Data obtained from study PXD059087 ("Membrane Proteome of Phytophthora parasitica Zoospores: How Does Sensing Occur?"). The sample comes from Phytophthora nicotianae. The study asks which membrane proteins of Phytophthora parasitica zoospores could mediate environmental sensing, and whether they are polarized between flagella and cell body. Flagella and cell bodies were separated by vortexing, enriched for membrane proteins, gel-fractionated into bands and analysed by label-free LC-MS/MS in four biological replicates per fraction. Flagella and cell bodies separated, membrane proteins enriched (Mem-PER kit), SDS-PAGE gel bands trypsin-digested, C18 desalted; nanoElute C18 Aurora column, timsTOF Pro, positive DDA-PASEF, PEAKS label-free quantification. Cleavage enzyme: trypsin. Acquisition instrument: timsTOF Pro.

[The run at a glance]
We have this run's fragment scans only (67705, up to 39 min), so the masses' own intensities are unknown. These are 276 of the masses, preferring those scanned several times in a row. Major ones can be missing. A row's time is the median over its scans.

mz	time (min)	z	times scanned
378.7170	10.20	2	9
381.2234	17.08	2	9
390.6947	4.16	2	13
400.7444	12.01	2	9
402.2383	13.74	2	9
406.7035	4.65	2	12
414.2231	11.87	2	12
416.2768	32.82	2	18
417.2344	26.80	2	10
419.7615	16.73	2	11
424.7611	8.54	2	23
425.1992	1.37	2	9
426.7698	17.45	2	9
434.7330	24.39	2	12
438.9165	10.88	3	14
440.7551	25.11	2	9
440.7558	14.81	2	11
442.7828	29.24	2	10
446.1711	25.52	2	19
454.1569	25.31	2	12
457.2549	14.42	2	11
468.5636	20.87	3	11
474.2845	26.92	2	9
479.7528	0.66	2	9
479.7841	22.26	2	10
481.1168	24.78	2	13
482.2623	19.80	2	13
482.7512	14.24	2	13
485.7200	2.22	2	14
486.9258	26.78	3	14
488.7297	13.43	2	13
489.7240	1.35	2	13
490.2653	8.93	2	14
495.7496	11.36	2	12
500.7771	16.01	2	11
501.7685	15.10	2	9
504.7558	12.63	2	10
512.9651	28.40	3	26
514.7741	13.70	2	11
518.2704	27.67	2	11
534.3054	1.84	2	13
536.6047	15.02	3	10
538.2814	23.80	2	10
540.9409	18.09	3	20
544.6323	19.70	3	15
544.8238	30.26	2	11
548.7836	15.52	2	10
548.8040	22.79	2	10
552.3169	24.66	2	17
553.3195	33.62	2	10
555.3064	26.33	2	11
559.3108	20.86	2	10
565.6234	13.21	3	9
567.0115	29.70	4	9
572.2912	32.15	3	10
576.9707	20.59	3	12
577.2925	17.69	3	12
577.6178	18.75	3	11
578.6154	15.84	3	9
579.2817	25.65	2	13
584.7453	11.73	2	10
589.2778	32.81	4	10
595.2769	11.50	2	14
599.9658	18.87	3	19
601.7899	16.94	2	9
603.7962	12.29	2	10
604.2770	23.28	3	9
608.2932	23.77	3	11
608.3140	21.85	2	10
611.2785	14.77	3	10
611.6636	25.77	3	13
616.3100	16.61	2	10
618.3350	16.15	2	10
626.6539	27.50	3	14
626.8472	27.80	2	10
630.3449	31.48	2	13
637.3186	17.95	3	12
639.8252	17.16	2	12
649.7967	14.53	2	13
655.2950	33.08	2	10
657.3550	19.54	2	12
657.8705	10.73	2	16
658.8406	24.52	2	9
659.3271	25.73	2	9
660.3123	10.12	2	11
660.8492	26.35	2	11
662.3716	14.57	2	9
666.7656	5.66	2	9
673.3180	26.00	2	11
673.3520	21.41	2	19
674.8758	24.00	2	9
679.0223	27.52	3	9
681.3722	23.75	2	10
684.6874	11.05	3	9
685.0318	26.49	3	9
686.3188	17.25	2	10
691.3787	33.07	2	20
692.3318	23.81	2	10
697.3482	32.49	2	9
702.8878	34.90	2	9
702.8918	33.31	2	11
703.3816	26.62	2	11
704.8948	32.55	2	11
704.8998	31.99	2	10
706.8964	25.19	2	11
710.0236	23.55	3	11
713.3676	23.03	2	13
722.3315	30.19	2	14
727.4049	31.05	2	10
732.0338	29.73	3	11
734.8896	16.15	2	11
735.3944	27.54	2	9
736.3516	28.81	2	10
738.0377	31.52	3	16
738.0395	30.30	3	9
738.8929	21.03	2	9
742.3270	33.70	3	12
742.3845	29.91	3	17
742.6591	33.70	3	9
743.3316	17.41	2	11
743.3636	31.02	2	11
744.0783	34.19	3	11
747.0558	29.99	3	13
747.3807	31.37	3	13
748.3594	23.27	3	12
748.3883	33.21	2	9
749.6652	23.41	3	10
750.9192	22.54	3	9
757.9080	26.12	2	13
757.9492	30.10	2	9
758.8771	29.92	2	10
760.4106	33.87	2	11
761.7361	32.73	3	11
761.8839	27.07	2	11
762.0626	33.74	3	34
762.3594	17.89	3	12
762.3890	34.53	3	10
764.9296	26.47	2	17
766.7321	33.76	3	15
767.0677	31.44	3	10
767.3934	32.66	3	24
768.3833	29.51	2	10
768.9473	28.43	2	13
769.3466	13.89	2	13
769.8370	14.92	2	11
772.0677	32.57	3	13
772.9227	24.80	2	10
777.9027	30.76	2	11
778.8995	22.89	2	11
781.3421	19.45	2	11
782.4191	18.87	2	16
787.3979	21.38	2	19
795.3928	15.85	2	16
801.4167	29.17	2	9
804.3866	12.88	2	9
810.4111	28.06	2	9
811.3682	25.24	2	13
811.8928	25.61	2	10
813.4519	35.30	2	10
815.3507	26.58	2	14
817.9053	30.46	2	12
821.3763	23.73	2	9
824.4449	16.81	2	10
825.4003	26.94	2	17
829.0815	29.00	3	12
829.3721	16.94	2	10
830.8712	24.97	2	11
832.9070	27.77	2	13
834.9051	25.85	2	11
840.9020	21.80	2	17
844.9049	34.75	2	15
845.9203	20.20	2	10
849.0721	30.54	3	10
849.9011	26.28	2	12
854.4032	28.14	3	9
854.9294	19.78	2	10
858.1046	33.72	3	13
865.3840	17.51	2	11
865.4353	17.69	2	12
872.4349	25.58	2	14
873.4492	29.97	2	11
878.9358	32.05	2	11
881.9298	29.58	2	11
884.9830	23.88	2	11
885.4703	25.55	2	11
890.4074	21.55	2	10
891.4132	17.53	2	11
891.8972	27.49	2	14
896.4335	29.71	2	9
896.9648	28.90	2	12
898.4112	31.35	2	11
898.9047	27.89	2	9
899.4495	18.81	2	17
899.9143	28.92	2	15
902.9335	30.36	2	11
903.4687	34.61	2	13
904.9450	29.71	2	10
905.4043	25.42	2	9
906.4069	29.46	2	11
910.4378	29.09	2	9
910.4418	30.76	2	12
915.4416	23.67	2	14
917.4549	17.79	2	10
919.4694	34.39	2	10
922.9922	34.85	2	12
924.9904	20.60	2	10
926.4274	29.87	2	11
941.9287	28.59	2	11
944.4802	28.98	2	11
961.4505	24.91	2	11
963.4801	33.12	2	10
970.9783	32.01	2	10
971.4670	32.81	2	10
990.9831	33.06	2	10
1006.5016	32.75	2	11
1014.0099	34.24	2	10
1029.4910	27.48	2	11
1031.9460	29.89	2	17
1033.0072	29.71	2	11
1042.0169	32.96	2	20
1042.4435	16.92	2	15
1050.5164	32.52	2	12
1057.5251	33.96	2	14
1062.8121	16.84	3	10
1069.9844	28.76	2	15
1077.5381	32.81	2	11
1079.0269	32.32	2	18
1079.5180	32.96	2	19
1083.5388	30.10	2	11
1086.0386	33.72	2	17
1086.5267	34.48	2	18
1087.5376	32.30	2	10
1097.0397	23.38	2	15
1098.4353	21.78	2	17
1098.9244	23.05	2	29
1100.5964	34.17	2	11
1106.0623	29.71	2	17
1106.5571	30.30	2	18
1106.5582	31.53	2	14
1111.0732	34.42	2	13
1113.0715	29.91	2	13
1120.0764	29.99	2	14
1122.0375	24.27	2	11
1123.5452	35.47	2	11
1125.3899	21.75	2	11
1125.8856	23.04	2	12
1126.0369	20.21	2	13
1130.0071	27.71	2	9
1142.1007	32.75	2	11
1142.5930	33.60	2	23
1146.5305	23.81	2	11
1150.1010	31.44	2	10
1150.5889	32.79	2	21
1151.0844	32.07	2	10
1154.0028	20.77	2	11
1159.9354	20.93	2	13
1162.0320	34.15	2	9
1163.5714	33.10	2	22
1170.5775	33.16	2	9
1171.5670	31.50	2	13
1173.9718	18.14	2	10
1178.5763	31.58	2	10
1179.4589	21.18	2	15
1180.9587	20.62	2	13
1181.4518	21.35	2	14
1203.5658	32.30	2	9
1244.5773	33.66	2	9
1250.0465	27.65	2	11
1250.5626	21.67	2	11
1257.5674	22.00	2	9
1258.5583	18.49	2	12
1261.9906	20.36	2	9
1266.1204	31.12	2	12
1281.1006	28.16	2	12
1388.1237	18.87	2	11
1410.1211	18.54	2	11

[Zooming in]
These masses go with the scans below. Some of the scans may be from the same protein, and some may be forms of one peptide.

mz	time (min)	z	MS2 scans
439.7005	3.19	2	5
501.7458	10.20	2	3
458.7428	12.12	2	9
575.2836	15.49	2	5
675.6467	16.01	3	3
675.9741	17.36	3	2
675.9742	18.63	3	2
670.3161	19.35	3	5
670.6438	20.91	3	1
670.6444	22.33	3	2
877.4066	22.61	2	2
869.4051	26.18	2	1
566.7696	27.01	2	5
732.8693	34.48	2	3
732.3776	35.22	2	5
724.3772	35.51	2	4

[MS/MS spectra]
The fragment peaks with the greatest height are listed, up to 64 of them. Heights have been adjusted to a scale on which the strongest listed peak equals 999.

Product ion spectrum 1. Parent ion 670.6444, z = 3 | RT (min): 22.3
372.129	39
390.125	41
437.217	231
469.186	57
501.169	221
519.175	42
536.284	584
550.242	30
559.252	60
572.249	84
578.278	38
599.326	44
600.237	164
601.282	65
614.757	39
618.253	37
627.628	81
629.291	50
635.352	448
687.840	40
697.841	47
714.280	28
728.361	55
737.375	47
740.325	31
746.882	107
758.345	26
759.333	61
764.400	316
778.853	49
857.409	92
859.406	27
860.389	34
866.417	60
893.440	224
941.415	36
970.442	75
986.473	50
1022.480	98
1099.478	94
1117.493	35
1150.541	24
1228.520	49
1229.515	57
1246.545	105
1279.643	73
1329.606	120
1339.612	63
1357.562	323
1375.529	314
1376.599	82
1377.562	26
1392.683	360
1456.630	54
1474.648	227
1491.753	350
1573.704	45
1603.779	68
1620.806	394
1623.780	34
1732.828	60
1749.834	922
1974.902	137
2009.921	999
Call: EMEEVNKQQ(deam)EEVVFDR
Match probability: 98%
Peak labels:
m/z 437.217: y(3)
m/z 536.284: y(4)
m/z 635.352: y(5)
m/z 764.400: y(6)
m/z 893.440: y(7)
m/z 1022.480: y(8)
m/z 1150.541: y(9)
m/z 1392.683: y(11)
m/z 1491.753: y(12)
m/z 1620.806: y(13)
m/z 1749.834: y(14)
m/z 627.628: y(15) 3+
m/z 519.175: b(4)
m/z 618.253: b(5)
m/z 860.389: b(7)
m/z 1117.493: b(9)
m/z 559.252: b(9) 2+
m/z 1246.545: b(10)
m/z 1474.648: b(12)
m/z 1573.704: b(13)
m/z 687.840: y(11)-H2O 2+
m/z 737.375: y(12)-H2O 2+
m/z 1603.779: y(13)-NH3
m/z 1732.828: y(14)-NH3
m/z 866.417: y(14)-H2O 2+
m/z 372.129: b(3)-H2O
m/z 501.169: b(4)-H2O
m/z 600.237: b(5)-H2O
m/z 714.280: b(6)-H2O
m/z 970.442: b(8)-H2O
m/z 1099.478: b(9)-H2O
m/z 550.242: b(9)-H2O 2+
m/z 1228.520: b(10)-H2O
m/z 1229.515: b(10)-NH3
m/z 614.757: b(10)-H2O 2+
m/z 1357.562: b(11)-H2O
m/z 1456.630: b(12)-H2O
m/z 778.853: b(13)-NH3 2+
m/z 2009.921: precursor

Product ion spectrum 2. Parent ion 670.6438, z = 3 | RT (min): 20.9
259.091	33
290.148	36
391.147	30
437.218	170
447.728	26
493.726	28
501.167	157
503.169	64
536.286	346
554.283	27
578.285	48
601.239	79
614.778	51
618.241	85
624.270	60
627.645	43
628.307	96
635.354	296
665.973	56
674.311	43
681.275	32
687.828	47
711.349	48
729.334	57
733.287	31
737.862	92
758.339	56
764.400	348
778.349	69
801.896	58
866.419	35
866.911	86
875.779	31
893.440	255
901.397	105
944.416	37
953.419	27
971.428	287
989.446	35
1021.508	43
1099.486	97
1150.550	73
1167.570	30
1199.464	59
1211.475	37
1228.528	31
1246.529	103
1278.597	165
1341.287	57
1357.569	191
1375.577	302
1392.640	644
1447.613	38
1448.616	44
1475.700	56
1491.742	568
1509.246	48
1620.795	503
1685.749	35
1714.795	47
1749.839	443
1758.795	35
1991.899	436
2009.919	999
Same precursor as scan 1. A modification may sit on another residue here, which would move the fragments between the two sites. Recurring here: that scan's y(4), y(5), y(6), y(7), y(9), y(12), y(13) and y(14).
Call: EMEEVNKQ(deam)QEEVVFDR
Match probability: 85%
Competing matches: EMEEVN(deam)KQQEEVVFDR [10%]
Too few site-determining ions to place the modification firmly.
Peak labels, assuming the first:
m/z 290.148: y(2)
m/z 437.218: y(3)
m/z 536.286: y(4)
m/z 635.354: y(5)
m/z 764.400: y(6)
m/z 893.440: y(7)
m/z 1021.508: y(8)
m/z 1150.550: y(9)
m/z 1491.742: y(12)
m/z 1620.795: y(13)
m/z 1749.839: y(14)
m/z 618.241: b(5)
m/z 1246.529: b(10)
m/z 1375.577: b(11)
m/z 737.862: y(12)-NH3 2+
m/z 801.896: y(13)-H2O 2+
m/z 866.419: y(14)-H2O 2+
m/z 866.911: y(14)-NH3 2+
m/z 501.167: b(4)-H2O
m/z 971.428: b(8)-H2O
m/z 1099.486: b(9)-H2O
m/z 1228.528: b(10)-H2O
m/z 1357.569: b(11)-H2O
m/z 778.349: b(13)-H2O 2+
m/z 2009.919: precursor

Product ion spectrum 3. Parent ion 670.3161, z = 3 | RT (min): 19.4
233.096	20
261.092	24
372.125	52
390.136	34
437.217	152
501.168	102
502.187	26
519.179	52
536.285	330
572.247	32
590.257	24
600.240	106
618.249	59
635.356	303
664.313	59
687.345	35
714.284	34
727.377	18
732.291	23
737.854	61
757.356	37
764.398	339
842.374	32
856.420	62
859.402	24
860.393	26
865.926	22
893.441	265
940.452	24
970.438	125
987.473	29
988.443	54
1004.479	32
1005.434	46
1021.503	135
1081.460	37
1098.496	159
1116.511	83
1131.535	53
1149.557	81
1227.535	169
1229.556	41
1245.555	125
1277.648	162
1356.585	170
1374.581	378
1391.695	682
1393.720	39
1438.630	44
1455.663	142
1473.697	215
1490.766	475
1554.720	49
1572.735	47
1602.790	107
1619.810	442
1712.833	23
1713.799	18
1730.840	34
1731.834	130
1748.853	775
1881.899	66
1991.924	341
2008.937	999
Against scan 2, this peptide measures about 0.98 Da lighter. Recurring here: scan 2's b(5), y(3), y(4), y(5), y(6), y(7) and y(8). Moved by the same mass: that scan's b(10) to 1245.555, b(11) to 1374.581, y(9) to 1149.557, y(12) to 1490.766, y(13) to 1619.810.
Call: EMEEVNKQQEEVVFDR
Match probability: 99%
Peak labels:
m/z 437.217: y(3)
m/z 536.285: y(4)
m/z 635.356: y(5)
m/z 764.398: y(6)
m/z 893.441: y(7)
m/z 1021.503: y(8)
m/z 1149.557: y(9)
m/z 1277.648: y(10)
m/z 1391.695: y(11)
m/z 1490.766: y(12)
m/z 1619.810: y(13)
m/z 1748.853: y(14)
m/z 940.452: y(15) 2+
m/z 261.092: b(2)
m/z 390.136: b(3)
m/z 519.179: b(4)
m/z 618.249: b(5)
m/z 732.291: b(6)
m/z 860.393: b(7)
m/z 988.443: b(8)
m/z 1116.511: b(9)
m/z 1245.555: b(10)
m/z 1374.581: b(11)
m/z 1572.735: b(13)
m/z 1004.479: y(8)-NH3
m/z 687.345: y(11)-H2O 2+
m/z 1602.790: y(13)-NH3
m/z 1730.840: y(14)-H2O
m/z 1731.834: y(14)-NH3
m/z 865.926: y(14)-H2O 2+
m/z 372.125: b(3)-H2O
m/z 501.168: b(4)-H2O
m/z 600.240: b(5)-H2O
m/z 714.284: b(6)-H2O
m/z 842.374: b(7)-H2O
m/z 970.438: b(8)-H2O
m/z 1098.496: b(9)-H2O
m/z 1227.535: b(10)-H2O
m/z 1356.585: b(11)-H2O
m/z 1455.663: b(12)-H2O
m/z 1554.720: b(13)-H2O
m/z 233.096: a(2)
m/z 590.257: a(5)
m/z 664.313: precursor-H2O 3+
m/z 2008.937: precursor

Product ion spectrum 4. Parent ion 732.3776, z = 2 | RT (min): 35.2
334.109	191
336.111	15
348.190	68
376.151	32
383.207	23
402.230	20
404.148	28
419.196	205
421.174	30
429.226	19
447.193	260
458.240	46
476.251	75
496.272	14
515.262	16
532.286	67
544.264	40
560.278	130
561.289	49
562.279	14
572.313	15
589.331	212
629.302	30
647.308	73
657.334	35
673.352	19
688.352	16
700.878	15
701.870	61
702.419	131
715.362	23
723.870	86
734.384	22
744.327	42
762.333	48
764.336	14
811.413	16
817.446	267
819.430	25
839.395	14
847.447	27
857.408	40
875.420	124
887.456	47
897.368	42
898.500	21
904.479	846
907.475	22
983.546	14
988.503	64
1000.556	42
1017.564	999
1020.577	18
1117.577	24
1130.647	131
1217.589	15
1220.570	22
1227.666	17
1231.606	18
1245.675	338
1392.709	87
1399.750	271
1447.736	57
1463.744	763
Call: AM(ox)DILSDILQNSK
Match probability: 99%
Peak labels:
m/z 348.190: y(3)
m/z 476.251: y(4)
m/z 589.331: y(5)
m/z 702.419: y(6)
m/z 817.446: y(7)
m/z 904.479: y(8)
m/z 1017.564: y(9)
m/z 1130.647: y(10)
m/z 1245.675: y(11)
m/z 1392.709: y(12)
m/z 334.109: b(3)
m/z 447.193: b(4)
m/z 560.278: b(5)
m/z 647.308: b(6)
m/z 762.333: b(7)
m/z 875.420: b(8)
m/z 988.503: b(9)
m/z 458.240: y(4)-H2O
m/z 887.456: y(8)-NH3
m/z 1227.666: y(11)-H2O
m/z 688.352: y(12)-NH3 2+
m/z 629.302: b(6)-H2O
m/z 744.327: b(7)-H2O
m/z 857.408: b(8)-H2O
m/z 419.196: a(4)
m/z 532.286: a(5)
m/z 723.870: precursor-NH3 2+
m/z 1463.744: precursor

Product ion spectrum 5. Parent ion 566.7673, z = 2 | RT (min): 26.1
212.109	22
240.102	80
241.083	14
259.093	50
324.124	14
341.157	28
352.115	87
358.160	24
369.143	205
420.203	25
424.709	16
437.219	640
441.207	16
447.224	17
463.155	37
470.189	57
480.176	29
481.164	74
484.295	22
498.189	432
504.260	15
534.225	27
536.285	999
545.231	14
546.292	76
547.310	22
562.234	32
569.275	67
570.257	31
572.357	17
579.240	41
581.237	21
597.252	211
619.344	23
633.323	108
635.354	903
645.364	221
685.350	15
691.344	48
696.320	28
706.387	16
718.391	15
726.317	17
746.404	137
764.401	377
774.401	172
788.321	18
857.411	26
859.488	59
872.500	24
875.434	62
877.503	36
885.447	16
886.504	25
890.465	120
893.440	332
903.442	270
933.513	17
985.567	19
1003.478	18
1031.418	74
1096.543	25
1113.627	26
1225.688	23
Compared with scan 3, this peptide measures about 876.41 Da lighter. Shared peaks include that scan's y(3), y(4), y(5), y(6) and y(7). Moved by the same mass: scan 3's b(9) to 240.102 (b(2) here), b(10) to 369.143 (b(3) here), b(13) to 696.320 (b(6) here).
Call: (pyro)-QQEEVVFDR
Match probability: 99%
Peak labels:
m/z 437.219: y(3)
m/z 536.285: y(4)
m/z 635.354: y(5)
m/z 764.401: y(6)
m/z 893.440: y(7)
m/z 447.224: y(7) 2+
m/z 240.102: b(2)
m/z 369.143: b(3)
m/z 498.189: b(4)
m/z 597.252: b(5)
m/z 696.320: b(6)
m/z 875.434: y(7)-H2O
m/z 1003.478: y(8)-H2O
m/z 352.115: b(3)-NH3
m/z 480.176: b(4)-H2O
m/z 481.164: b(4)-NH3
m/z 579.240: b(5)-H2O
m/z 470.189: a(4)
m/z 241.083: EE-H2O internal
m/z 259.093: EE internal
Probably co-isolated: DLEEVEELR (2+, m/z 566.28): b(3) 358.160, y(4) 546.292, y(5) 645.364, y(6) 774.401, y(7) 903.442

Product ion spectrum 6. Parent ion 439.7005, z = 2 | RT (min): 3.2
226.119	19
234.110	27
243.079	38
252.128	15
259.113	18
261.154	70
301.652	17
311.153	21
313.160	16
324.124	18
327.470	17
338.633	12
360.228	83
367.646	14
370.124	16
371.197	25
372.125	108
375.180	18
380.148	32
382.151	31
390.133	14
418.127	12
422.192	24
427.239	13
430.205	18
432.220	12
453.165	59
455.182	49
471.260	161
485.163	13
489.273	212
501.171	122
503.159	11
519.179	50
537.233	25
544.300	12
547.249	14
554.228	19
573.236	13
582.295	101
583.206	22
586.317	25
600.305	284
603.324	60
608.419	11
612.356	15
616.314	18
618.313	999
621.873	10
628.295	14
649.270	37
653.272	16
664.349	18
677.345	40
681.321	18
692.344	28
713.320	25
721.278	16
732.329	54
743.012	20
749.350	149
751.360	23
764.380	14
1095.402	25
Relative to scan 3, this peptide measures about 1130.54 Da lighter. Recurring here: scan 3's b(3) and b(4). Shifted by that mass, divided by the ion's charge: that scan's y(11) to 261.154 (y(2) here), y(12) to 360.228 (y(3) here), y(13) to 489.273 (y(4) here), y(14) to 618.313 (y(5) here), y(15) 2+ to 375.180 (y(6) 2+ here).
Call: EMEEVNK
Match probability: 90%
Peak labels:
m/z 261.154: y(2)
m/z 360.228: y(3)
m/z 489.273: y(4)
m/z 618.313: y(5)
m/z 749.350: y(6)
m/z 375.180: y(6) 2+
m/z 390.133: b(3)
m/z 519.179: b(4)
m/z 471.260: y(4)-H2O
m/z 600.305: y(5)-H2O
m/z 732.329: y(6)-NH3
m/z 243.079: b(2)-H2O
m/z 372.125: b(3)-H2O
m/z 501.171: b(4)-H2O

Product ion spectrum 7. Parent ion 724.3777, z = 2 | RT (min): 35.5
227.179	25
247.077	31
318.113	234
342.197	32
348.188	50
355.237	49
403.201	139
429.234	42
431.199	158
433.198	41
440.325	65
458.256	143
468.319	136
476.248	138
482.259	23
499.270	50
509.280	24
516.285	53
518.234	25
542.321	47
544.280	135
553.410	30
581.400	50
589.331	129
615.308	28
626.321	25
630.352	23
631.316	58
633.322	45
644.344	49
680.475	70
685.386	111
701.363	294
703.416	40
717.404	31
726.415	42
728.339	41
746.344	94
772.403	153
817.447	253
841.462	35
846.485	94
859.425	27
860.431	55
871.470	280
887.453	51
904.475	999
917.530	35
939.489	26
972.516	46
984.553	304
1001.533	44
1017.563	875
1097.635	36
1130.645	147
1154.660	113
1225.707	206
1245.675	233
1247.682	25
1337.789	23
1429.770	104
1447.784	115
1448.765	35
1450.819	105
Compared with scan 4, this peptide measures about 16.00 Da lighter. Recurring here: that scan's y(3), y(4), y(5), y(7), y(8), y(9), y(10) and y(11). Shifted by that mass: that scan's b(3) to 318.113, b(4) to 431.199, b(5) to 544.280, b(6) to 631.316, b(7) to 746.344.
Call: AMDILSDILQNSK
Match probability: 99%
Peak labels:
m/z 348.188: y(3)
m/z 476.248: y(4)
m/z 589.331: y(5)
m/z 817.447: y(7)
m/z 904.475: y(8)
m/z 1017.563: y(9)
m/z 509.280: y(9) 2+
m/z 1130.645: y(10)
m/z 1245.675: y(11)
m/z 318.113: b(3)
m/z 431.199: b(4)
m/z 544.280: b(5)
m/z 631.316: b(6)
m/z 746.344: b(7)
m/z 859.425: b(8)
m/z 972.516: b(9)
m/z 685.386: y(6)-NH3
m/z 887.453: y(8)-NH3
m/z 728.339: b(7)-H2O
m/z 403.201: a(4)
m/z 516.285: a(5)
m/z 247.077: MD internal
m/z 355.237: ILQ internal
m/z 429.234: DILS internal

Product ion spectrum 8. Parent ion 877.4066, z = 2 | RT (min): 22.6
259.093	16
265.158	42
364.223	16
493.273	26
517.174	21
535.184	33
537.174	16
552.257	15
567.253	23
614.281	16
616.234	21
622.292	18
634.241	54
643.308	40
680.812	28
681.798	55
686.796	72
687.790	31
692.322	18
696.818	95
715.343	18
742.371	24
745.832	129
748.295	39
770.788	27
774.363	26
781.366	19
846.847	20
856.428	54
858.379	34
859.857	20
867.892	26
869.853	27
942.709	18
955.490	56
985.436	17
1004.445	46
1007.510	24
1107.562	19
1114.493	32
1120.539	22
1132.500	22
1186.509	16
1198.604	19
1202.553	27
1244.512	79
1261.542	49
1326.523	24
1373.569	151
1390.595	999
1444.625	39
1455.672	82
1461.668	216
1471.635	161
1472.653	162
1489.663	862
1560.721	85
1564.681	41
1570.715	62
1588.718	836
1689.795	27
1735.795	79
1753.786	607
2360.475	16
Call: EM(ox)EEVNKQQEEVVF
Match probability: 99%
Peak labels:
m/z 265.158: y(2)
m/z 364.223: y(3)
m/z 493.273: y(4)
m/z 535.184: b(4)
m/z 634.241: b(5)
m/z 748.295: b(6)
m/z 1004.445: b(8)
m/z 1132.500: b(9)
m/z 1261.542: b(10)
m/z 1390.595: b(11)
m/z 1489.663: b(12)
m/z 1588.718: b(13)
m/z 517.174: b(4)-H2O
m/z 616.234: b(5)-H2O
m/z 858.379: b(7)-H2O
m/z 1114.493: b(9)-H2O
m/z 1244.512: b(10)-NH3
m/z 1373.569: b(11)-NH3
m/z 686.796: b(11)-H2O 2+
m/z 1471.635: b(12)-H2O
m/z 1472.653: b(12)-NH3
m/z 1570.715: b(13)-H2O
m/z 1461.668: a(12)
m/z 259.093: EE internal

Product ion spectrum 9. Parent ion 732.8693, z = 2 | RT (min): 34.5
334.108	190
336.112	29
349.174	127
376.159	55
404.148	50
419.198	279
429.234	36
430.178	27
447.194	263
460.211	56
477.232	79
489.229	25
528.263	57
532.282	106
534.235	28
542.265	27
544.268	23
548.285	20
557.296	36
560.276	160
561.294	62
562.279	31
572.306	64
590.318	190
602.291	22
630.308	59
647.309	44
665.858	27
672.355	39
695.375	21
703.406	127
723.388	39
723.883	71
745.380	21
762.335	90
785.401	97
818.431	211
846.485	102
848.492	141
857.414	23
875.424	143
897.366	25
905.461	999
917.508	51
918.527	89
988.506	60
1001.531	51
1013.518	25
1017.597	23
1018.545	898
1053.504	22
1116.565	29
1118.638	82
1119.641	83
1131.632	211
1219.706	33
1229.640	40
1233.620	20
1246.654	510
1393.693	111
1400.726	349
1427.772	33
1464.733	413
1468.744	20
Against scan 4, this peptide measures about 0.98 Da heavier. Shared peaks include that scan's b(3), b(4), b(5), b(6), b(7), b(8) and b(9). Shifted by that mass: scan 4's y(3) to 349.174, y(4) to 477.232, y(5) to 590.318, y(6) to 703.406, y(7) to 818.431.
Call: AM(ox)DILSDILQN(deam)SK
Match probability: 95%
Peak labels:
m/z 349.174: y(3)
m/z 477.232: y(4)
m/z 590.318: y(5)
m/z 703.406: y(6)
m/z 818.431: y(7)
m/z 905.461: y(8)
m/z 1018.545: y(9)
m/z 1131.632: y(10)
m/z 1246.654: y(11)
m/z 1393.693: y(12)
m/z 334.108: b(3)
m/z 447.194: b(4)
m/z 560.276: b(5)
m/z 647.309: b(6)
m/z 762.335: b(7)
m/z 875.424: b(8)
m/z 988.506: b(9)
m/z 1116.565: b(10)
m/z 460.211: y(4)-NH3
m/z 572.306: y(5)-H2O
m/z 1001.531: y(9)-NH3
m/z 1229.640: y(11)-NH3
m/z 542.265: b(5)-H2O
m/z 857.414: b(8)-H2O
m/z 419.198: a(4)
m/z 532.282: a(5)
m/z 1464.733: precursor
m/z 429.234: DILS internal

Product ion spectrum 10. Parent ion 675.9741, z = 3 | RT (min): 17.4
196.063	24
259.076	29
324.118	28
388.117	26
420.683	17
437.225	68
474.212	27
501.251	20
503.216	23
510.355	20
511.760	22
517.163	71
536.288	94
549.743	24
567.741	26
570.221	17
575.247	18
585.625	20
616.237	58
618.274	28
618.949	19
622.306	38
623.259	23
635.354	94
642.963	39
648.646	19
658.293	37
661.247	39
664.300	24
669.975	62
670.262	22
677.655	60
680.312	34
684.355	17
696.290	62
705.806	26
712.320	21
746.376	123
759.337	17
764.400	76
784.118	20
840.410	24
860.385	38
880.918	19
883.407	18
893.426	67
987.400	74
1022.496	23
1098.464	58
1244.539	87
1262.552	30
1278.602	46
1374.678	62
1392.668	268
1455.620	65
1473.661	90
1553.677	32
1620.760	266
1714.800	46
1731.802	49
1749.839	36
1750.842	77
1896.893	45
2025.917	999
Call: EM(ox)EEVN(deam)KQQEEVVFDR
Match probability: 50%
Competing matches: EM(ox)EEVNKQ(deam)QEEVVFDR [35%]; EM(ox)EEVNKQQ(deam)EEVVFDR [15%]
Too few site-determining ions to place the modification firmly.
Peak labels, assuming the first:
m/z 437.225: y(3)
m/z 536.288: y(4)
m/z 635.354: y(5)
m/z 764.400: y(6)
m/z 893.426: y(7)
m/z 1392.668: y(11)
m/z 746.376: y(12) 2+
m/z 1620.760: y(13)
m/z 1749.839: y(14)
m/z 1896.893: y(15)
m/z 503.216: b(8) 2+
m/z 1262.552: b(10)
m/z 696.290: b(11) 2+
m/z 1374.678: y(11)-H2O
m/z 1731.802: y(14)-H2O
m/z 259.076: b(2)-H2O
m/z 388.117: b(3)-H2O
m/z 517.163: b(4)-H2O
m/z 616.237: b(5)-H2O
m/z 987.400: b(8)-H2O
m/z 1244.539: b(10)-H2O
m/z 623.259: b(10)-NH3 2+
m/z 860.385: b(14)-NH3 2+
m/z 669.975: precursor-H2O 3+
m/z 2025.917: precursor

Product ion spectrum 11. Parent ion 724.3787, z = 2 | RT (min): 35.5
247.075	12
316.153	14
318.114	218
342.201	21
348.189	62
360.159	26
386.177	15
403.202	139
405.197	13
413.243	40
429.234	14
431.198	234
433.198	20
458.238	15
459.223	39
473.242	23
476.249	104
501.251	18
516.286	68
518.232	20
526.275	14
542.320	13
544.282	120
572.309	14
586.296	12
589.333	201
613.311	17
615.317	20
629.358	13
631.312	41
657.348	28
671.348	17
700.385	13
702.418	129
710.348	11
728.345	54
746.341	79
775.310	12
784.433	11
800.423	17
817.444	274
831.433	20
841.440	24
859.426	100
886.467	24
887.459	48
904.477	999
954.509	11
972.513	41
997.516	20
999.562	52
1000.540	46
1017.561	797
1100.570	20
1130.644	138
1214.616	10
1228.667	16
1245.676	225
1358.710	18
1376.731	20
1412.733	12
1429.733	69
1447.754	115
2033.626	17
Same precursor as scan 7 and at about the same time. Recurring here: that scan's y(3), y(4), y(5), y(7), y(8), y(9), y(10) and y(11).
Call: AMDILSDILQNSK
Match probability: 99%
Peak labels:
m/z 348.189: y(3)
m/z 476.249: y(4)
m/z 589.333: y(5)
m/z 702.418: y(6)
m/z 817.444: y(7)
m/z 904.477: y(8)
m/z 1017.561: y(9)
m/z 1130.644: y(10)
m/z 1245.676: y(11)
m/z 318.114: b(3)
m/z 431.198: b(4)
m/z 544.282: b(5)
m/z 631.312: b(6)
m/z 746.341: b(7)
m/z 859.426: b(8)
m/z 972.513: b(9)
m/z 1100.570: b(10)
m/z 1214.616: b(11)
m/z 458.238: y(4)-H2O
m/z 459.223: y(4)-NH3
m/z 572.309: y(5)-NH3
m/z 800.423: y(7)-NH3
m/z 886.467: y(8)-H2O
m/z 1000.540: y(9)-NH3
m/z 1358.710: y(12)-H2O
m/z 526.275: b(5)-H2O
m/z 954.509: b(9)-H2O
m/z 403.202: a(4)
m/z 516.286: a(5)
m/z 831.433: a(8)
m/z 1447.754: precursor
m/z 247.075: MD internal
m/z 316.153: LSD internal
m/z 342.201: DIL internal
m/z 360.159: MDI internal
m/z 429.234: DILS internal
m/z 473.242: MDIL internal

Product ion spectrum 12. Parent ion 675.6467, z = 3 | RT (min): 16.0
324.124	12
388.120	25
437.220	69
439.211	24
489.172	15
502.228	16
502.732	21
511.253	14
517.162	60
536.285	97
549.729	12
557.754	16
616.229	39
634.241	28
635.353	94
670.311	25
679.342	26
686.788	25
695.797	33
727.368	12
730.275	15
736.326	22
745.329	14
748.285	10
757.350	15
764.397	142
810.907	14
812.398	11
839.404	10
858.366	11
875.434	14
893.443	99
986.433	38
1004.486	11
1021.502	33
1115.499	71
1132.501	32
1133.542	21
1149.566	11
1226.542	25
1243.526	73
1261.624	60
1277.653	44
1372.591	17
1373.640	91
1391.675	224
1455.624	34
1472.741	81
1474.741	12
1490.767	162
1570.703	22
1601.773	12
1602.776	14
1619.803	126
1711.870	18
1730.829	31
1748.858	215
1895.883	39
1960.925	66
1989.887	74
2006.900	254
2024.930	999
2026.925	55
Relative to scan 3, this peptide measures about 15.99 Da heavier. The peaks in common include that scan's y(6), y(7), y(8), y(9), y(10), y(12), y(13) and y(14). Shifted by that mass: that scan's b(5) to 634.241, b(6) to 748.285, b(9) to 1132.501.
Call: EM(ox)EEVNKQQEEVVFDR
Match probability: 99%
Peak labels:
m/z 437.220: y(3)
m/z 536.285: y(4)
m/z 635.353: y(5)
m/z 764.397: y(6)
m/z 893.443: y(7)
m/z 1021.502: y(8)
m/z 511.253: y(8) 2+
m/z 1149.566: y(9)
m/z 1277.653: y(10)
m/z 1490.767: y(12)
m/z 1619.803: y(13)
m/z 1748.858: y(14)
m/z 1895.883: y(15)
m/z 634.241: b(5)
m/z 748.285: b(6)
m/z 1132.501: b(9)
m/z 695.797: b(11) 2+
m/z 745.329: b(12) 2+
m/z 875.434: y(7)-H2O
m/z 1004.486: y(8)-NH3
m/z 1472.741: y(12)-H2O
m/z 1602.776: y(13)-NH3
m/z 1730.829: y(14)-H2O
m/z 388.120: b(3)-H2O
m/z 517.162: b(4)-H2O
m/z 616.229: b(5)-H2O
m/z 730.275: b(6)-H2O
m/z 858.366: b(7)-H2O
m/z 986.433: b(8)-H2O
m/z 557.754: b(9)-H2O 2+
m/z 1243.526: b(10)-H2O
m/z 1372.591: b(11)-H2O
m/z 686.788: b(11)-H2O 2+
m/z 736.326: b(12)-H2O 2+
m/z 1570.703: b(13)-H2O
m/z 2024.930: precursor

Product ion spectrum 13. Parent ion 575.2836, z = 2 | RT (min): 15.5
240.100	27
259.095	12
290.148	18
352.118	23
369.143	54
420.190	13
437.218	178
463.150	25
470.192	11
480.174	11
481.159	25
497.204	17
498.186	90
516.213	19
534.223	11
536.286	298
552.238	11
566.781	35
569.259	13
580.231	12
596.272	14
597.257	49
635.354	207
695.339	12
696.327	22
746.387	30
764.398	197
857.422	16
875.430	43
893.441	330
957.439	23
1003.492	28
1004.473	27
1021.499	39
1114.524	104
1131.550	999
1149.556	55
Relative to scan 5, the neutral mass is about 17.03 Da heavier. Shared peaks include scan 5's y(3), y(4), y(5), y(6) and y(7).
Call: QQEEVVFDR
Match probability: 99%
Peak labels:
m/z 290.148: y(2)
m/z 437.218: y(3)
m/z 536.286: y(4)
m/z 635.354: y(5)
m/z 764.398: y(6)
m/z 893.441: y(7)
m/z 1021.499: y(8)
m/z 420.190: y(3)-NH3
m/z 746.387: y(6)-H2O
m/z 875.430: y(7)-H2O
m/z 1003.492: y(8)-H2O
m/z 1004.473: y(8)-NH3
m/z 240.100: b(2)-NH3
m/z 369.143: b(3)-NH3
m/z 497.204: b(4)-H2O
m/z 498.186: b(4)-NH3
m/z 596.272: b(5)-H2O
m/z 597.257: b(5)-NH3
m/z 695.339: b(6)-H2O
m/z 696.327: b(6)-NH3
m/z 957.439: b(8)-H2O
m/z 1149.556: precursor
m/z 259.095: EE internal

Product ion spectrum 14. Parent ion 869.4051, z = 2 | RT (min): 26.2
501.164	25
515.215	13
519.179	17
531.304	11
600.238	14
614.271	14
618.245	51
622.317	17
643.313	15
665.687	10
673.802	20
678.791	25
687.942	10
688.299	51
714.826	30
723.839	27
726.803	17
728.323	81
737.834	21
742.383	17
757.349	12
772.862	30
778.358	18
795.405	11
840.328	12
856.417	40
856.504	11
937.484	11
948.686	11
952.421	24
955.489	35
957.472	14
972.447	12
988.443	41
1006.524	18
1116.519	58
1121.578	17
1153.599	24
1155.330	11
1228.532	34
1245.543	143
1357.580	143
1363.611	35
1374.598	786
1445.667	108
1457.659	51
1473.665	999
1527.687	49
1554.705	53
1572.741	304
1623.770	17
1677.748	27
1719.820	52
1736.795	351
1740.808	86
Relative to scan 8, this peptide measures about 16.00 Da lighter. Moved by the same mass: scan 8's b(4) to 519.179, b(5) to 618.245, b(8) to 988.443, b(9) to 1116.519, b(10) to 1245.543.
Call: EMEEVNKQQEEVVF
Match probability: 99%
Peak labels:
m/z 622.317: y(5)
m/z 1006.524: y(8)
m/z 519.179: b(4)
m/z 618.245: b(5)
m/z 988.443: b(8)
m/z 1116.519: b(9)
m/z 1245.543: b(10)
m/z 1374.598: b(11)
m/z 1473.665: b(12)
m/z 1572.741: b(13)
m/z 501.164: b(4)-H2O
m/z 600.238: b(5)-H2O
m/z 1228.532: b(10)-NH3
m/z 614.271: b(10)-H2O 2+
m/z 1357.580: b(11)-NH3
m/z 678.791: b(11)-H2O 2+
m/z 728.323: b(12)-H2O 2+
m/z 1554.705: b(13)-H2O
m/z 778.358: b(13)-NH3 2+
m/z 1445.667: a(12)
m/z 515.215: QQEE internal

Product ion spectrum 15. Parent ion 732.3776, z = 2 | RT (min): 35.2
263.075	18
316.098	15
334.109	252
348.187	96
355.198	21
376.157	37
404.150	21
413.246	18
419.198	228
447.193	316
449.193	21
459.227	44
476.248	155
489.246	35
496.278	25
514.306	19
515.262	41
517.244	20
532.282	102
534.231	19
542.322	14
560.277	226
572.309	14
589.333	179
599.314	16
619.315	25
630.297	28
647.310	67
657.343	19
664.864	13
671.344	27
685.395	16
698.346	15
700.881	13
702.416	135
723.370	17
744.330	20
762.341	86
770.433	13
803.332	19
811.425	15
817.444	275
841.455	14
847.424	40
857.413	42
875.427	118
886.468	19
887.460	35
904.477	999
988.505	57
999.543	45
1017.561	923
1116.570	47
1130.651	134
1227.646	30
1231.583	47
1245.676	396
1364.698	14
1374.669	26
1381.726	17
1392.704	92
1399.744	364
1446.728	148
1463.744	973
The same precursor as scan 4 and at about the same time. The peaks in common include scan 4's y(5), y(6), y(7), y(8), y(9), y(10), y(11) and y(12).
Call: AM(ox)DILSDILQNSK
Match probability: 99%
Peak labels:
m/z 348.187: y(3)
m/z 476.248: y(4)
m/z 589.333: y(5)
m/z 702.416: y(6)
m/z 817.444: y(7)
m/z 904.477: y(8)
m/z 1017.561: y(9)
m/z 1130.651: y(10)
m/z 1245.676: y(11)
m/z 1392.704: y(12)
m/z 334.109: b(3)
m/z 447.193: b(4)
m/z 560.277: b(5)
m/z 647.310: b(6)
m/z 762.341: b(7)
m/z 875.427: b(8)
m/z 988.505: b(9)
m/z 1116.570: b(10)
m/z 459.227: y(4)-NH3
m/z 572.309: y(5)-NH3
m/z 685.395: y(6)-NH3
m/z 886.468: y(8)-H2O
m/z 999.543: y(9)-H2O
m/z 316.098: b(3)-H2O
m/z 496.278: b(5)-CH4SO
m/z 744.330: b(7)-H2O
m/z 811.425: b(8)-CH4SO
m/z 857.413: b(8)-H2O
m/z 419.198: a(4)
m/z 532.282: a(5)
m/z 619.315: a(6)
m/z 847.424: a(8)
m/z 723.370: precursor-H2O 2+
m/z 1463.744: precursor
m/z 376.157: M(ox)DI internal

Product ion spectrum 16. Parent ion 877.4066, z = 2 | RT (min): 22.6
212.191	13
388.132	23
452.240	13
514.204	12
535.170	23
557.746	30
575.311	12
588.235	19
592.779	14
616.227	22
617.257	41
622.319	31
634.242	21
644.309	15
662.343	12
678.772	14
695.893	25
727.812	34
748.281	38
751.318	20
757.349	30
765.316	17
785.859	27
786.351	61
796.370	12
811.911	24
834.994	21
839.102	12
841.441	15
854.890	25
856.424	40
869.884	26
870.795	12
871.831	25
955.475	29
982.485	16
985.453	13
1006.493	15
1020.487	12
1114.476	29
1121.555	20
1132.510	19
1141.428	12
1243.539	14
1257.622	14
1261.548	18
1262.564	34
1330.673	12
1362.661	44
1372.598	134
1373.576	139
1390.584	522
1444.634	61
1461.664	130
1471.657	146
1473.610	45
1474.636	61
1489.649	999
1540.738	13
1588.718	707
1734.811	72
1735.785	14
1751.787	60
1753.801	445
Same precursor as scan 8 and at about the same time. The peaks in common include that scan's b(5), b(6), b(9), b(10), b(11), b(12) and b(13).
Call: EM(ox)EEVNKQQEEVVF
Match probability: 99%
Peak labels:
m/z 622.319: y(5)
m/z 535.170: b(4)
m/z 634.242: b(5)
m/z 748.281: b(6)
m/z 1132.510: b(9)
m/z 1261.548: b(10)
m/z 1390.584: b(11)
m/z 1489.649: b(12)
m/z 1588.718: b(13)
m/z 1330.673: y(11)-H2O
m/z 616.227: b(5)-H2O
m/z 1114.476: b(9)-H2O
m/z 557.746: b(9)-H2O 2+
m/z 1243.539: b(10)-H2O
m/z 1373.576: b(11)-NH3
m/z 1471.657: b(12)-H2O
m/z 785.859: b(13)-H2O 2+
m/z 786.351: b(13)-NH3 2+
m/z 1461.664: a(12)
m/z 1753.801: precursor

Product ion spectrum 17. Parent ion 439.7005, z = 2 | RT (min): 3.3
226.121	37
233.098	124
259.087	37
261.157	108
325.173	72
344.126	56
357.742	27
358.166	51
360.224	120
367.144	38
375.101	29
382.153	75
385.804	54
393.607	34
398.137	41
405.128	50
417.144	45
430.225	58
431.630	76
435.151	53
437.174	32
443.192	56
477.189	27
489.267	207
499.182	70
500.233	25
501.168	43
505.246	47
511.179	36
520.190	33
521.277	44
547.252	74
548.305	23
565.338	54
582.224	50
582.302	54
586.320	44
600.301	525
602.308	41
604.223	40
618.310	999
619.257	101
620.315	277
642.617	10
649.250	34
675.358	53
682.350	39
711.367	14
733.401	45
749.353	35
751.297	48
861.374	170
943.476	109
Same precursor as scan 6 and at about the same time. Shared peaks include that scan's y(2), y(3), y(4), y(5) and y(6).
Call: EMEEVNK
Match probability: 90%
Peak labels:
m/z 261.157: y(2)
m/z 360.224: y(3)
m/z 489.267: y(4)
m/z 618.310: y(5)
m/z 749.353: y(6)
m/z 600.301: y(5)-H2O
m/z 501.168: b(4)-H2O
m/z 233.098: a(2)

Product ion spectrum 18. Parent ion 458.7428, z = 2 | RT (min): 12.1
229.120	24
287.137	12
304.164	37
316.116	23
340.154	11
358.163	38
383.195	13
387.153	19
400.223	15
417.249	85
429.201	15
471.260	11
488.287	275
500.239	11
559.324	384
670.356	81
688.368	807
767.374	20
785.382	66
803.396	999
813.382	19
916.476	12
Call: LDEAAIER
Match probability: 99%
Peak labels:
m/z 304.164: y(2)
m/z 417.249: y(3)
m/z 488.287: y(4)
m/z 559.324: y(5)
m/z 688.368: y(6)
m/z 803.396: y(7)
m/z 229.120: b(2)
m/z 358.163: b(3)
m/z 429.201: b(4)
m/z 500.239: b(5)
m/z 287.137: y(2)-NH3
m/z 400.223: y(3)-NH3
m/z 471.260: y(4)-NH3
m/z 670.356: y(6)-H2O
m/z 785.382: y(7)-H2O
m/z 340.154: b(3)-H2O
m/z 916.476: precursor
m/z 316.116: DEA internal
m/z 387.153: DEAA internal

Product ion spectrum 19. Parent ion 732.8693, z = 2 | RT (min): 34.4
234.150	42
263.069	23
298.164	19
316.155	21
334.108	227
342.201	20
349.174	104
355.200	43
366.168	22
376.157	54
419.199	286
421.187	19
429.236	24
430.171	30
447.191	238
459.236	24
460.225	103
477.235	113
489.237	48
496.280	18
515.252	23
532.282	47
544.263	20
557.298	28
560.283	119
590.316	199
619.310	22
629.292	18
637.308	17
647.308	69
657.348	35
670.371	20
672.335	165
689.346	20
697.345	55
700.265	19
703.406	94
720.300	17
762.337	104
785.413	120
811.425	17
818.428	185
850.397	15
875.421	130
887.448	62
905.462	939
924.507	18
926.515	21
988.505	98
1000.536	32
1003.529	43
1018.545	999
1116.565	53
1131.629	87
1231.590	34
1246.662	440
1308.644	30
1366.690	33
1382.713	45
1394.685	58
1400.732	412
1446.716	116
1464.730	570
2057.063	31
The same precursor as scan 9 and at about the same time. Shared peaks include that scan's y(4), y(5), y(6), y(7), y(8), y(9), y(10) and y(11).
Call: AM(ox)DILSDILQN(deam)SK
Match probability: 99%
Peak labels:
m/z 349.174: y(3)
m/z 477.235: y(4)
m/z 590.316: y(5)
m/z 703.406: y(6)
m/z 818.428: y(7)
m/z 905.462: y(8)
m/z 1018.545: y(9)
m/z 1131.629: y(10)
m/z 1246.662: y(11)
m/z 697.345: y(12) 2+
m/z 334.108: b(3)
m/z 447.191: b(4)
m/z 560.283: b(5)
m/z 647.308: b(6)
m/z 762.337: b(7)
m/z 875.421: b(8)
m/z 988.505: b(9)
m/z 1116.565: b(10)
m/z 1231.590: b(11)
m/z 887.448: y(8)-H2O
m/z 1000.536: y(9)-H2O
m/z 496.280: b(5)-CH4SO
m/z 629.292: b(6)-H2O
m/z 811.425: b(8)-CH4SO
m/z 924.507: b(9)-CH4SO
m/z 419.199: a(4)
m/z 532.282: a(5)
m/z 619.310: a(6)
m/z 1464.730: precursor
m/z 263.069: M(ox)D internal
m/z 342.201: DIL internal
m/z 376.157: M(ox)DI internal
m/z 429.236: DILS internal
m/z 489.237: M(ox)DIL internal

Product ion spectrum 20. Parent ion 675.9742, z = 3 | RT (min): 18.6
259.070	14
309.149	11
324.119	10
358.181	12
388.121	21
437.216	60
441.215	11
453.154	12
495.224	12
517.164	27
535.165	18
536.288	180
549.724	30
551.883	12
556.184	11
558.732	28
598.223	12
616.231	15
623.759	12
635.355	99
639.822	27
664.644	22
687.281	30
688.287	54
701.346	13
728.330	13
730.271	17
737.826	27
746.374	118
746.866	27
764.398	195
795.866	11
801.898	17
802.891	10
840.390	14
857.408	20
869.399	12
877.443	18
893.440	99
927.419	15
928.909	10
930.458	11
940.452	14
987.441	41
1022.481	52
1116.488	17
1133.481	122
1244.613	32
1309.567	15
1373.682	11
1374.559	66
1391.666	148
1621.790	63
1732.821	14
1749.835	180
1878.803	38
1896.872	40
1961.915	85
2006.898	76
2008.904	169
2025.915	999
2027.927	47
Against scan 12, the neutral mass is about 0.98 Da heavier. Shared peaks include scan 12's y(3), y(4), y(5), y(6) and y(7). Shifted by that mass: scan 12's b(9) to 1133.481, y(8) to 1022.481, y(14) to 1749.835, y(15) to 1896.872.
Call: EM(ox)EEVNKQQ(deam)EEVVFDR
Match probability: 95%
Peak labels:
m/z 437.216: y(3)
m/z 536.288: y(4)
m/z 635.355: y(5)
m/z 764.398: y(6)
m/z 893.440: y(7)
m/z 1022.481: y(8)
m/z 639.822: y(10) 2+
m/z 746.374: y(12) 2+
m/z 1749.835: y(14)
m/z 1896.872: y(15)
m/z 1133.481: b(9)
m/z 801.898: y(13)-H2O 2+
m/z 1732.821: y(14)-NH3
m/z 388.121: b(3)-H2O
m/z 517.164: b(4)-H2O
m/z 616.231: b(5)-H2O
m/z 730.271: b(6)-H2O
m/z 558.732: b(9)-NH3 2+
m/z 687.281: b(11)-H2O 2+
m/z 2025.915: precursor

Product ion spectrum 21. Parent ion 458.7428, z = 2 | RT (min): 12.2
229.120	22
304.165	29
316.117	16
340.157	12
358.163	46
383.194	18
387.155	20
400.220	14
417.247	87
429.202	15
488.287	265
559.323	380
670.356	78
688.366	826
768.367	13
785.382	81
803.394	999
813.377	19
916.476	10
The same precursor as scan 18 and at about the same time. The peaks in common include that scan's b(3), b(4), y(2), y(3), y(4), y(5), y(6) and y(7).
Call: LDEAAIER
Match probability: 99%
Peak labels:
m/z 304.165: y(2)
m/z 417.247: y(3)
m/z 488.287: y(4)
m/z 559.323: y(5)
m/z 688.366: y(6)
m/z 803.394: y(7)
m/z 229.120: b(2)
m/z 358.163: b(3)
m/z 429.202: b(4)
m/z 400.220: y(3)-NH3
m/z 670.356: y(6)-H2O
m/z 785.382: y(7)-H2O
m/z 916.476: precursor
m/z 316.117: DEA internal
m/z 387.155: DEAA internal

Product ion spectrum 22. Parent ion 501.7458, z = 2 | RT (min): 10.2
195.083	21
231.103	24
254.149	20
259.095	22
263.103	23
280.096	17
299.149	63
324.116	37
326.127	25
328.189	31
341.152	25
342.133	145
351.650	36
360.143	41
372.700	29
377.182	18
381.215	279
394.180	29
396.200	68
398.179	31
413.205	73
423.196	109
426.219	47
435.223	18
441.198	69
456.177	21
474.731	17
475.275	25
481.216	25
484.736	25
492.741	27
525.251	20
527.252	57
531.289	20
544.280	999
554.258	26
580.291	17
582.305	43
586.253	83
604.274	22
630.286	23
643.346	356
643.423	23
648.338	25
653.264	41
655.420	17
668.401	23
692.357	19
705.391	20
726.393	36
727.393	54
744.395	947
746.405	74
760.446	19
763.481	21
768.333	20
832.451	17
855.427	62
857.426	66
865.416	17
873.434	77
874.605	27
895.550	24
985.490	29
Call: EQ(deam)TVYYAK
Match probability: 99%
Peak labels:
m/z 381.215: y(3)
m/z 544.280: y(4)
m/z 643.346: y(5)
m/z 744.395: y(6)
m/z 372.700: y(6) 2+
m/z 873.434: y(7)
m/z 259.095: b(2)
m/z 360.143: b(3)
m/z 527.252: y(4)-NH3
m/z 726.393: y(6)-H2O
m/z 855.427: y(7)-H2O
m/z 342.133: b(3)-H2O
m/z 441.198: b(4)-H2O
m/z 492.741: precursor-H2O 2+

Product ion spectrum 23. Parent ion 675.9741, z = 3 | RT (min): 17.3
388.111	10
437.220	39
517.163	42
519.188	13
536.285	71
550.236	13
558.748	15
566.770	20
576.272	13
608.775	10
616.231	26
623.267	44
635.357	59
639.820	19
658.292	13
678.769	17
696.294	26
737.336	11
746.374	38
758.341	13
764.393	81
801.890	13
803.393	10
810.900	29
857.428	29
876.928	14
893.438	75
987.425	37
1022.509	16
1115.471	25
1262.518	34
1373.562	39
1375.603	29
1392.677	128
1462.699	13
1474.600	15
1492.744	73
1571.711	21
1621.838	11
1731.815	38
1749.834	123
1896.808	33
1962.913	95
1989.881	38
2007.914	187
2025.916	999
The same precursor as scan 20. A modification may sit on another residue here, which would move the fragments between the two sites. Shared peaks include scan 20's y(3), y(4), y(5), y(6), y(7), y(10) 2+, y(12) 2+ and y(14).
Call: EM(ox)EEVNKQ(deam)QEEVVFDR
Match probability: 60%
Competing matches: EM(ox)EEVNKQQ(deam)EEVVFDR [35%]
Too few site-determining ions to place the modification firmly.
Peak labels, assuming the first:
m/z 437.220: y(3)
m/z 536.285: y(4)
m/z 635.357: y(5)
m/z 764.393: y(6)
m/z 893.438: y(7)
m/z 639.820: y(10) 2+
m/z 1392.677: y(11)
m/z 746.374: y(12) 2+
m/z 810.900: y(13) 2+
m/z 1749.834: y(14)
m/z 1262.518: b(10)
m/z 696.294: b(11) 2+
m/z 566.770: y(9)-H2O 2+
m/z 801.890: y(13)-H2O 2+
m/z 1731.815: y(14)-H2O
m/z 388.111: b(3)-H2O
m/z 517.163: b(4)-H2O
m/z 616.231: b(5)-H2O
m/z 987.425: b(8)-H2O
m/z 1115.471: b(9)-H2O
m/z 1373.562: b(11)-H2O
m/z 1571.711: b(13)-H2O
m/z 2025.916: precursor

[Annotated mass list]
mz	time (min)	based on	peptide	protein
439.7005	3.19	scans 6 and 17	EMEEVNK	mitochondrial processing peptidase (W2LCI8)
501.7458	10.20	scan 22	EQ(deam)TVYYAK	mitochondrial processing peptidase (W2LCI8)
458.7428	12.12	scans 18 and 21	LDEAAIER	mitochondrial processing peptidase (W2LCI8)
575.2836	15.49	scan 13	QQEEVVFDR	mitochondrial processing peptidase (W2LCI8)
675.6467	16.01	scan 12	EM(ox)EEVNKQQEEVVFDR	mitochondrial processing peptidase (W2LCI8)
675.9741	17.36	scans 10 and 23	EM(ox)EEVNKQ(deam)QEEVVFDR (site uncertain)	mitochondrial processing peptidase (W2LCI8)
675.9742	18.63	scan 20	EM(ox)EEVNKQQ(deam)EEVVFDR	mitochondrial processing peptidase (W2LCI8)
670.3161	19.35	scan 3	EMEEVNKQQEEVVFDR	mitochondrial processing peptidase (W2LCI8)
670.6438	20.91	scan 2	EMEEVNKQ(deam)QEEVVFDR (site uncertain)	mitochondrial processing peptidase (W2LCI8)
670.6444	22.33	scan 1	EMEEVNKQQ(deam)EEVVFDR	mitochondrial processing peptidase (W2LCI8)
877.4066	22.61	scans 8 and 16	EM(ox)EEVNKQQEEVVF	mitochondrial processing peptidase (W2LCI8)
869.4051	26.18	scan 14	EMEEVNKQQEEVVF	mitochondrial processing peptidase (W2LCI8)
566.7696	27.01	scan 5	(pyro)-QQEEVVFDR	mitochondrial processing peptidase (W2LCI8)
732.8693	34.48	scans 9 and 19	AM(ox)DILSDILQN(deam)SK	mitochondrial processing peptidase (W2LCI8)
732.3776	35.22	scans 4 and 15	AM(ox)DILSDILQNSK	mitochondrial processing peptidase (W2LCI8)
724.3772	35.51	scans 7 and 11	AMDILSDILQNSK	mitochondrial processing peptidase (W2LCI8)

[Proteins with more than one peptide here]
- Scans 1, 2, 3, 4, 5, 6, 7, 8, 9, 10, 11, 12, 13, 14, 15, 16, 17, 18, 19, 20, 21, 22 and 23: 7 peptides of mitochondrial processing peptidase (AM587_10010230, W2LCI8). These scans cover residues 115-122, 131-151 and 159-174 of its 466 residues.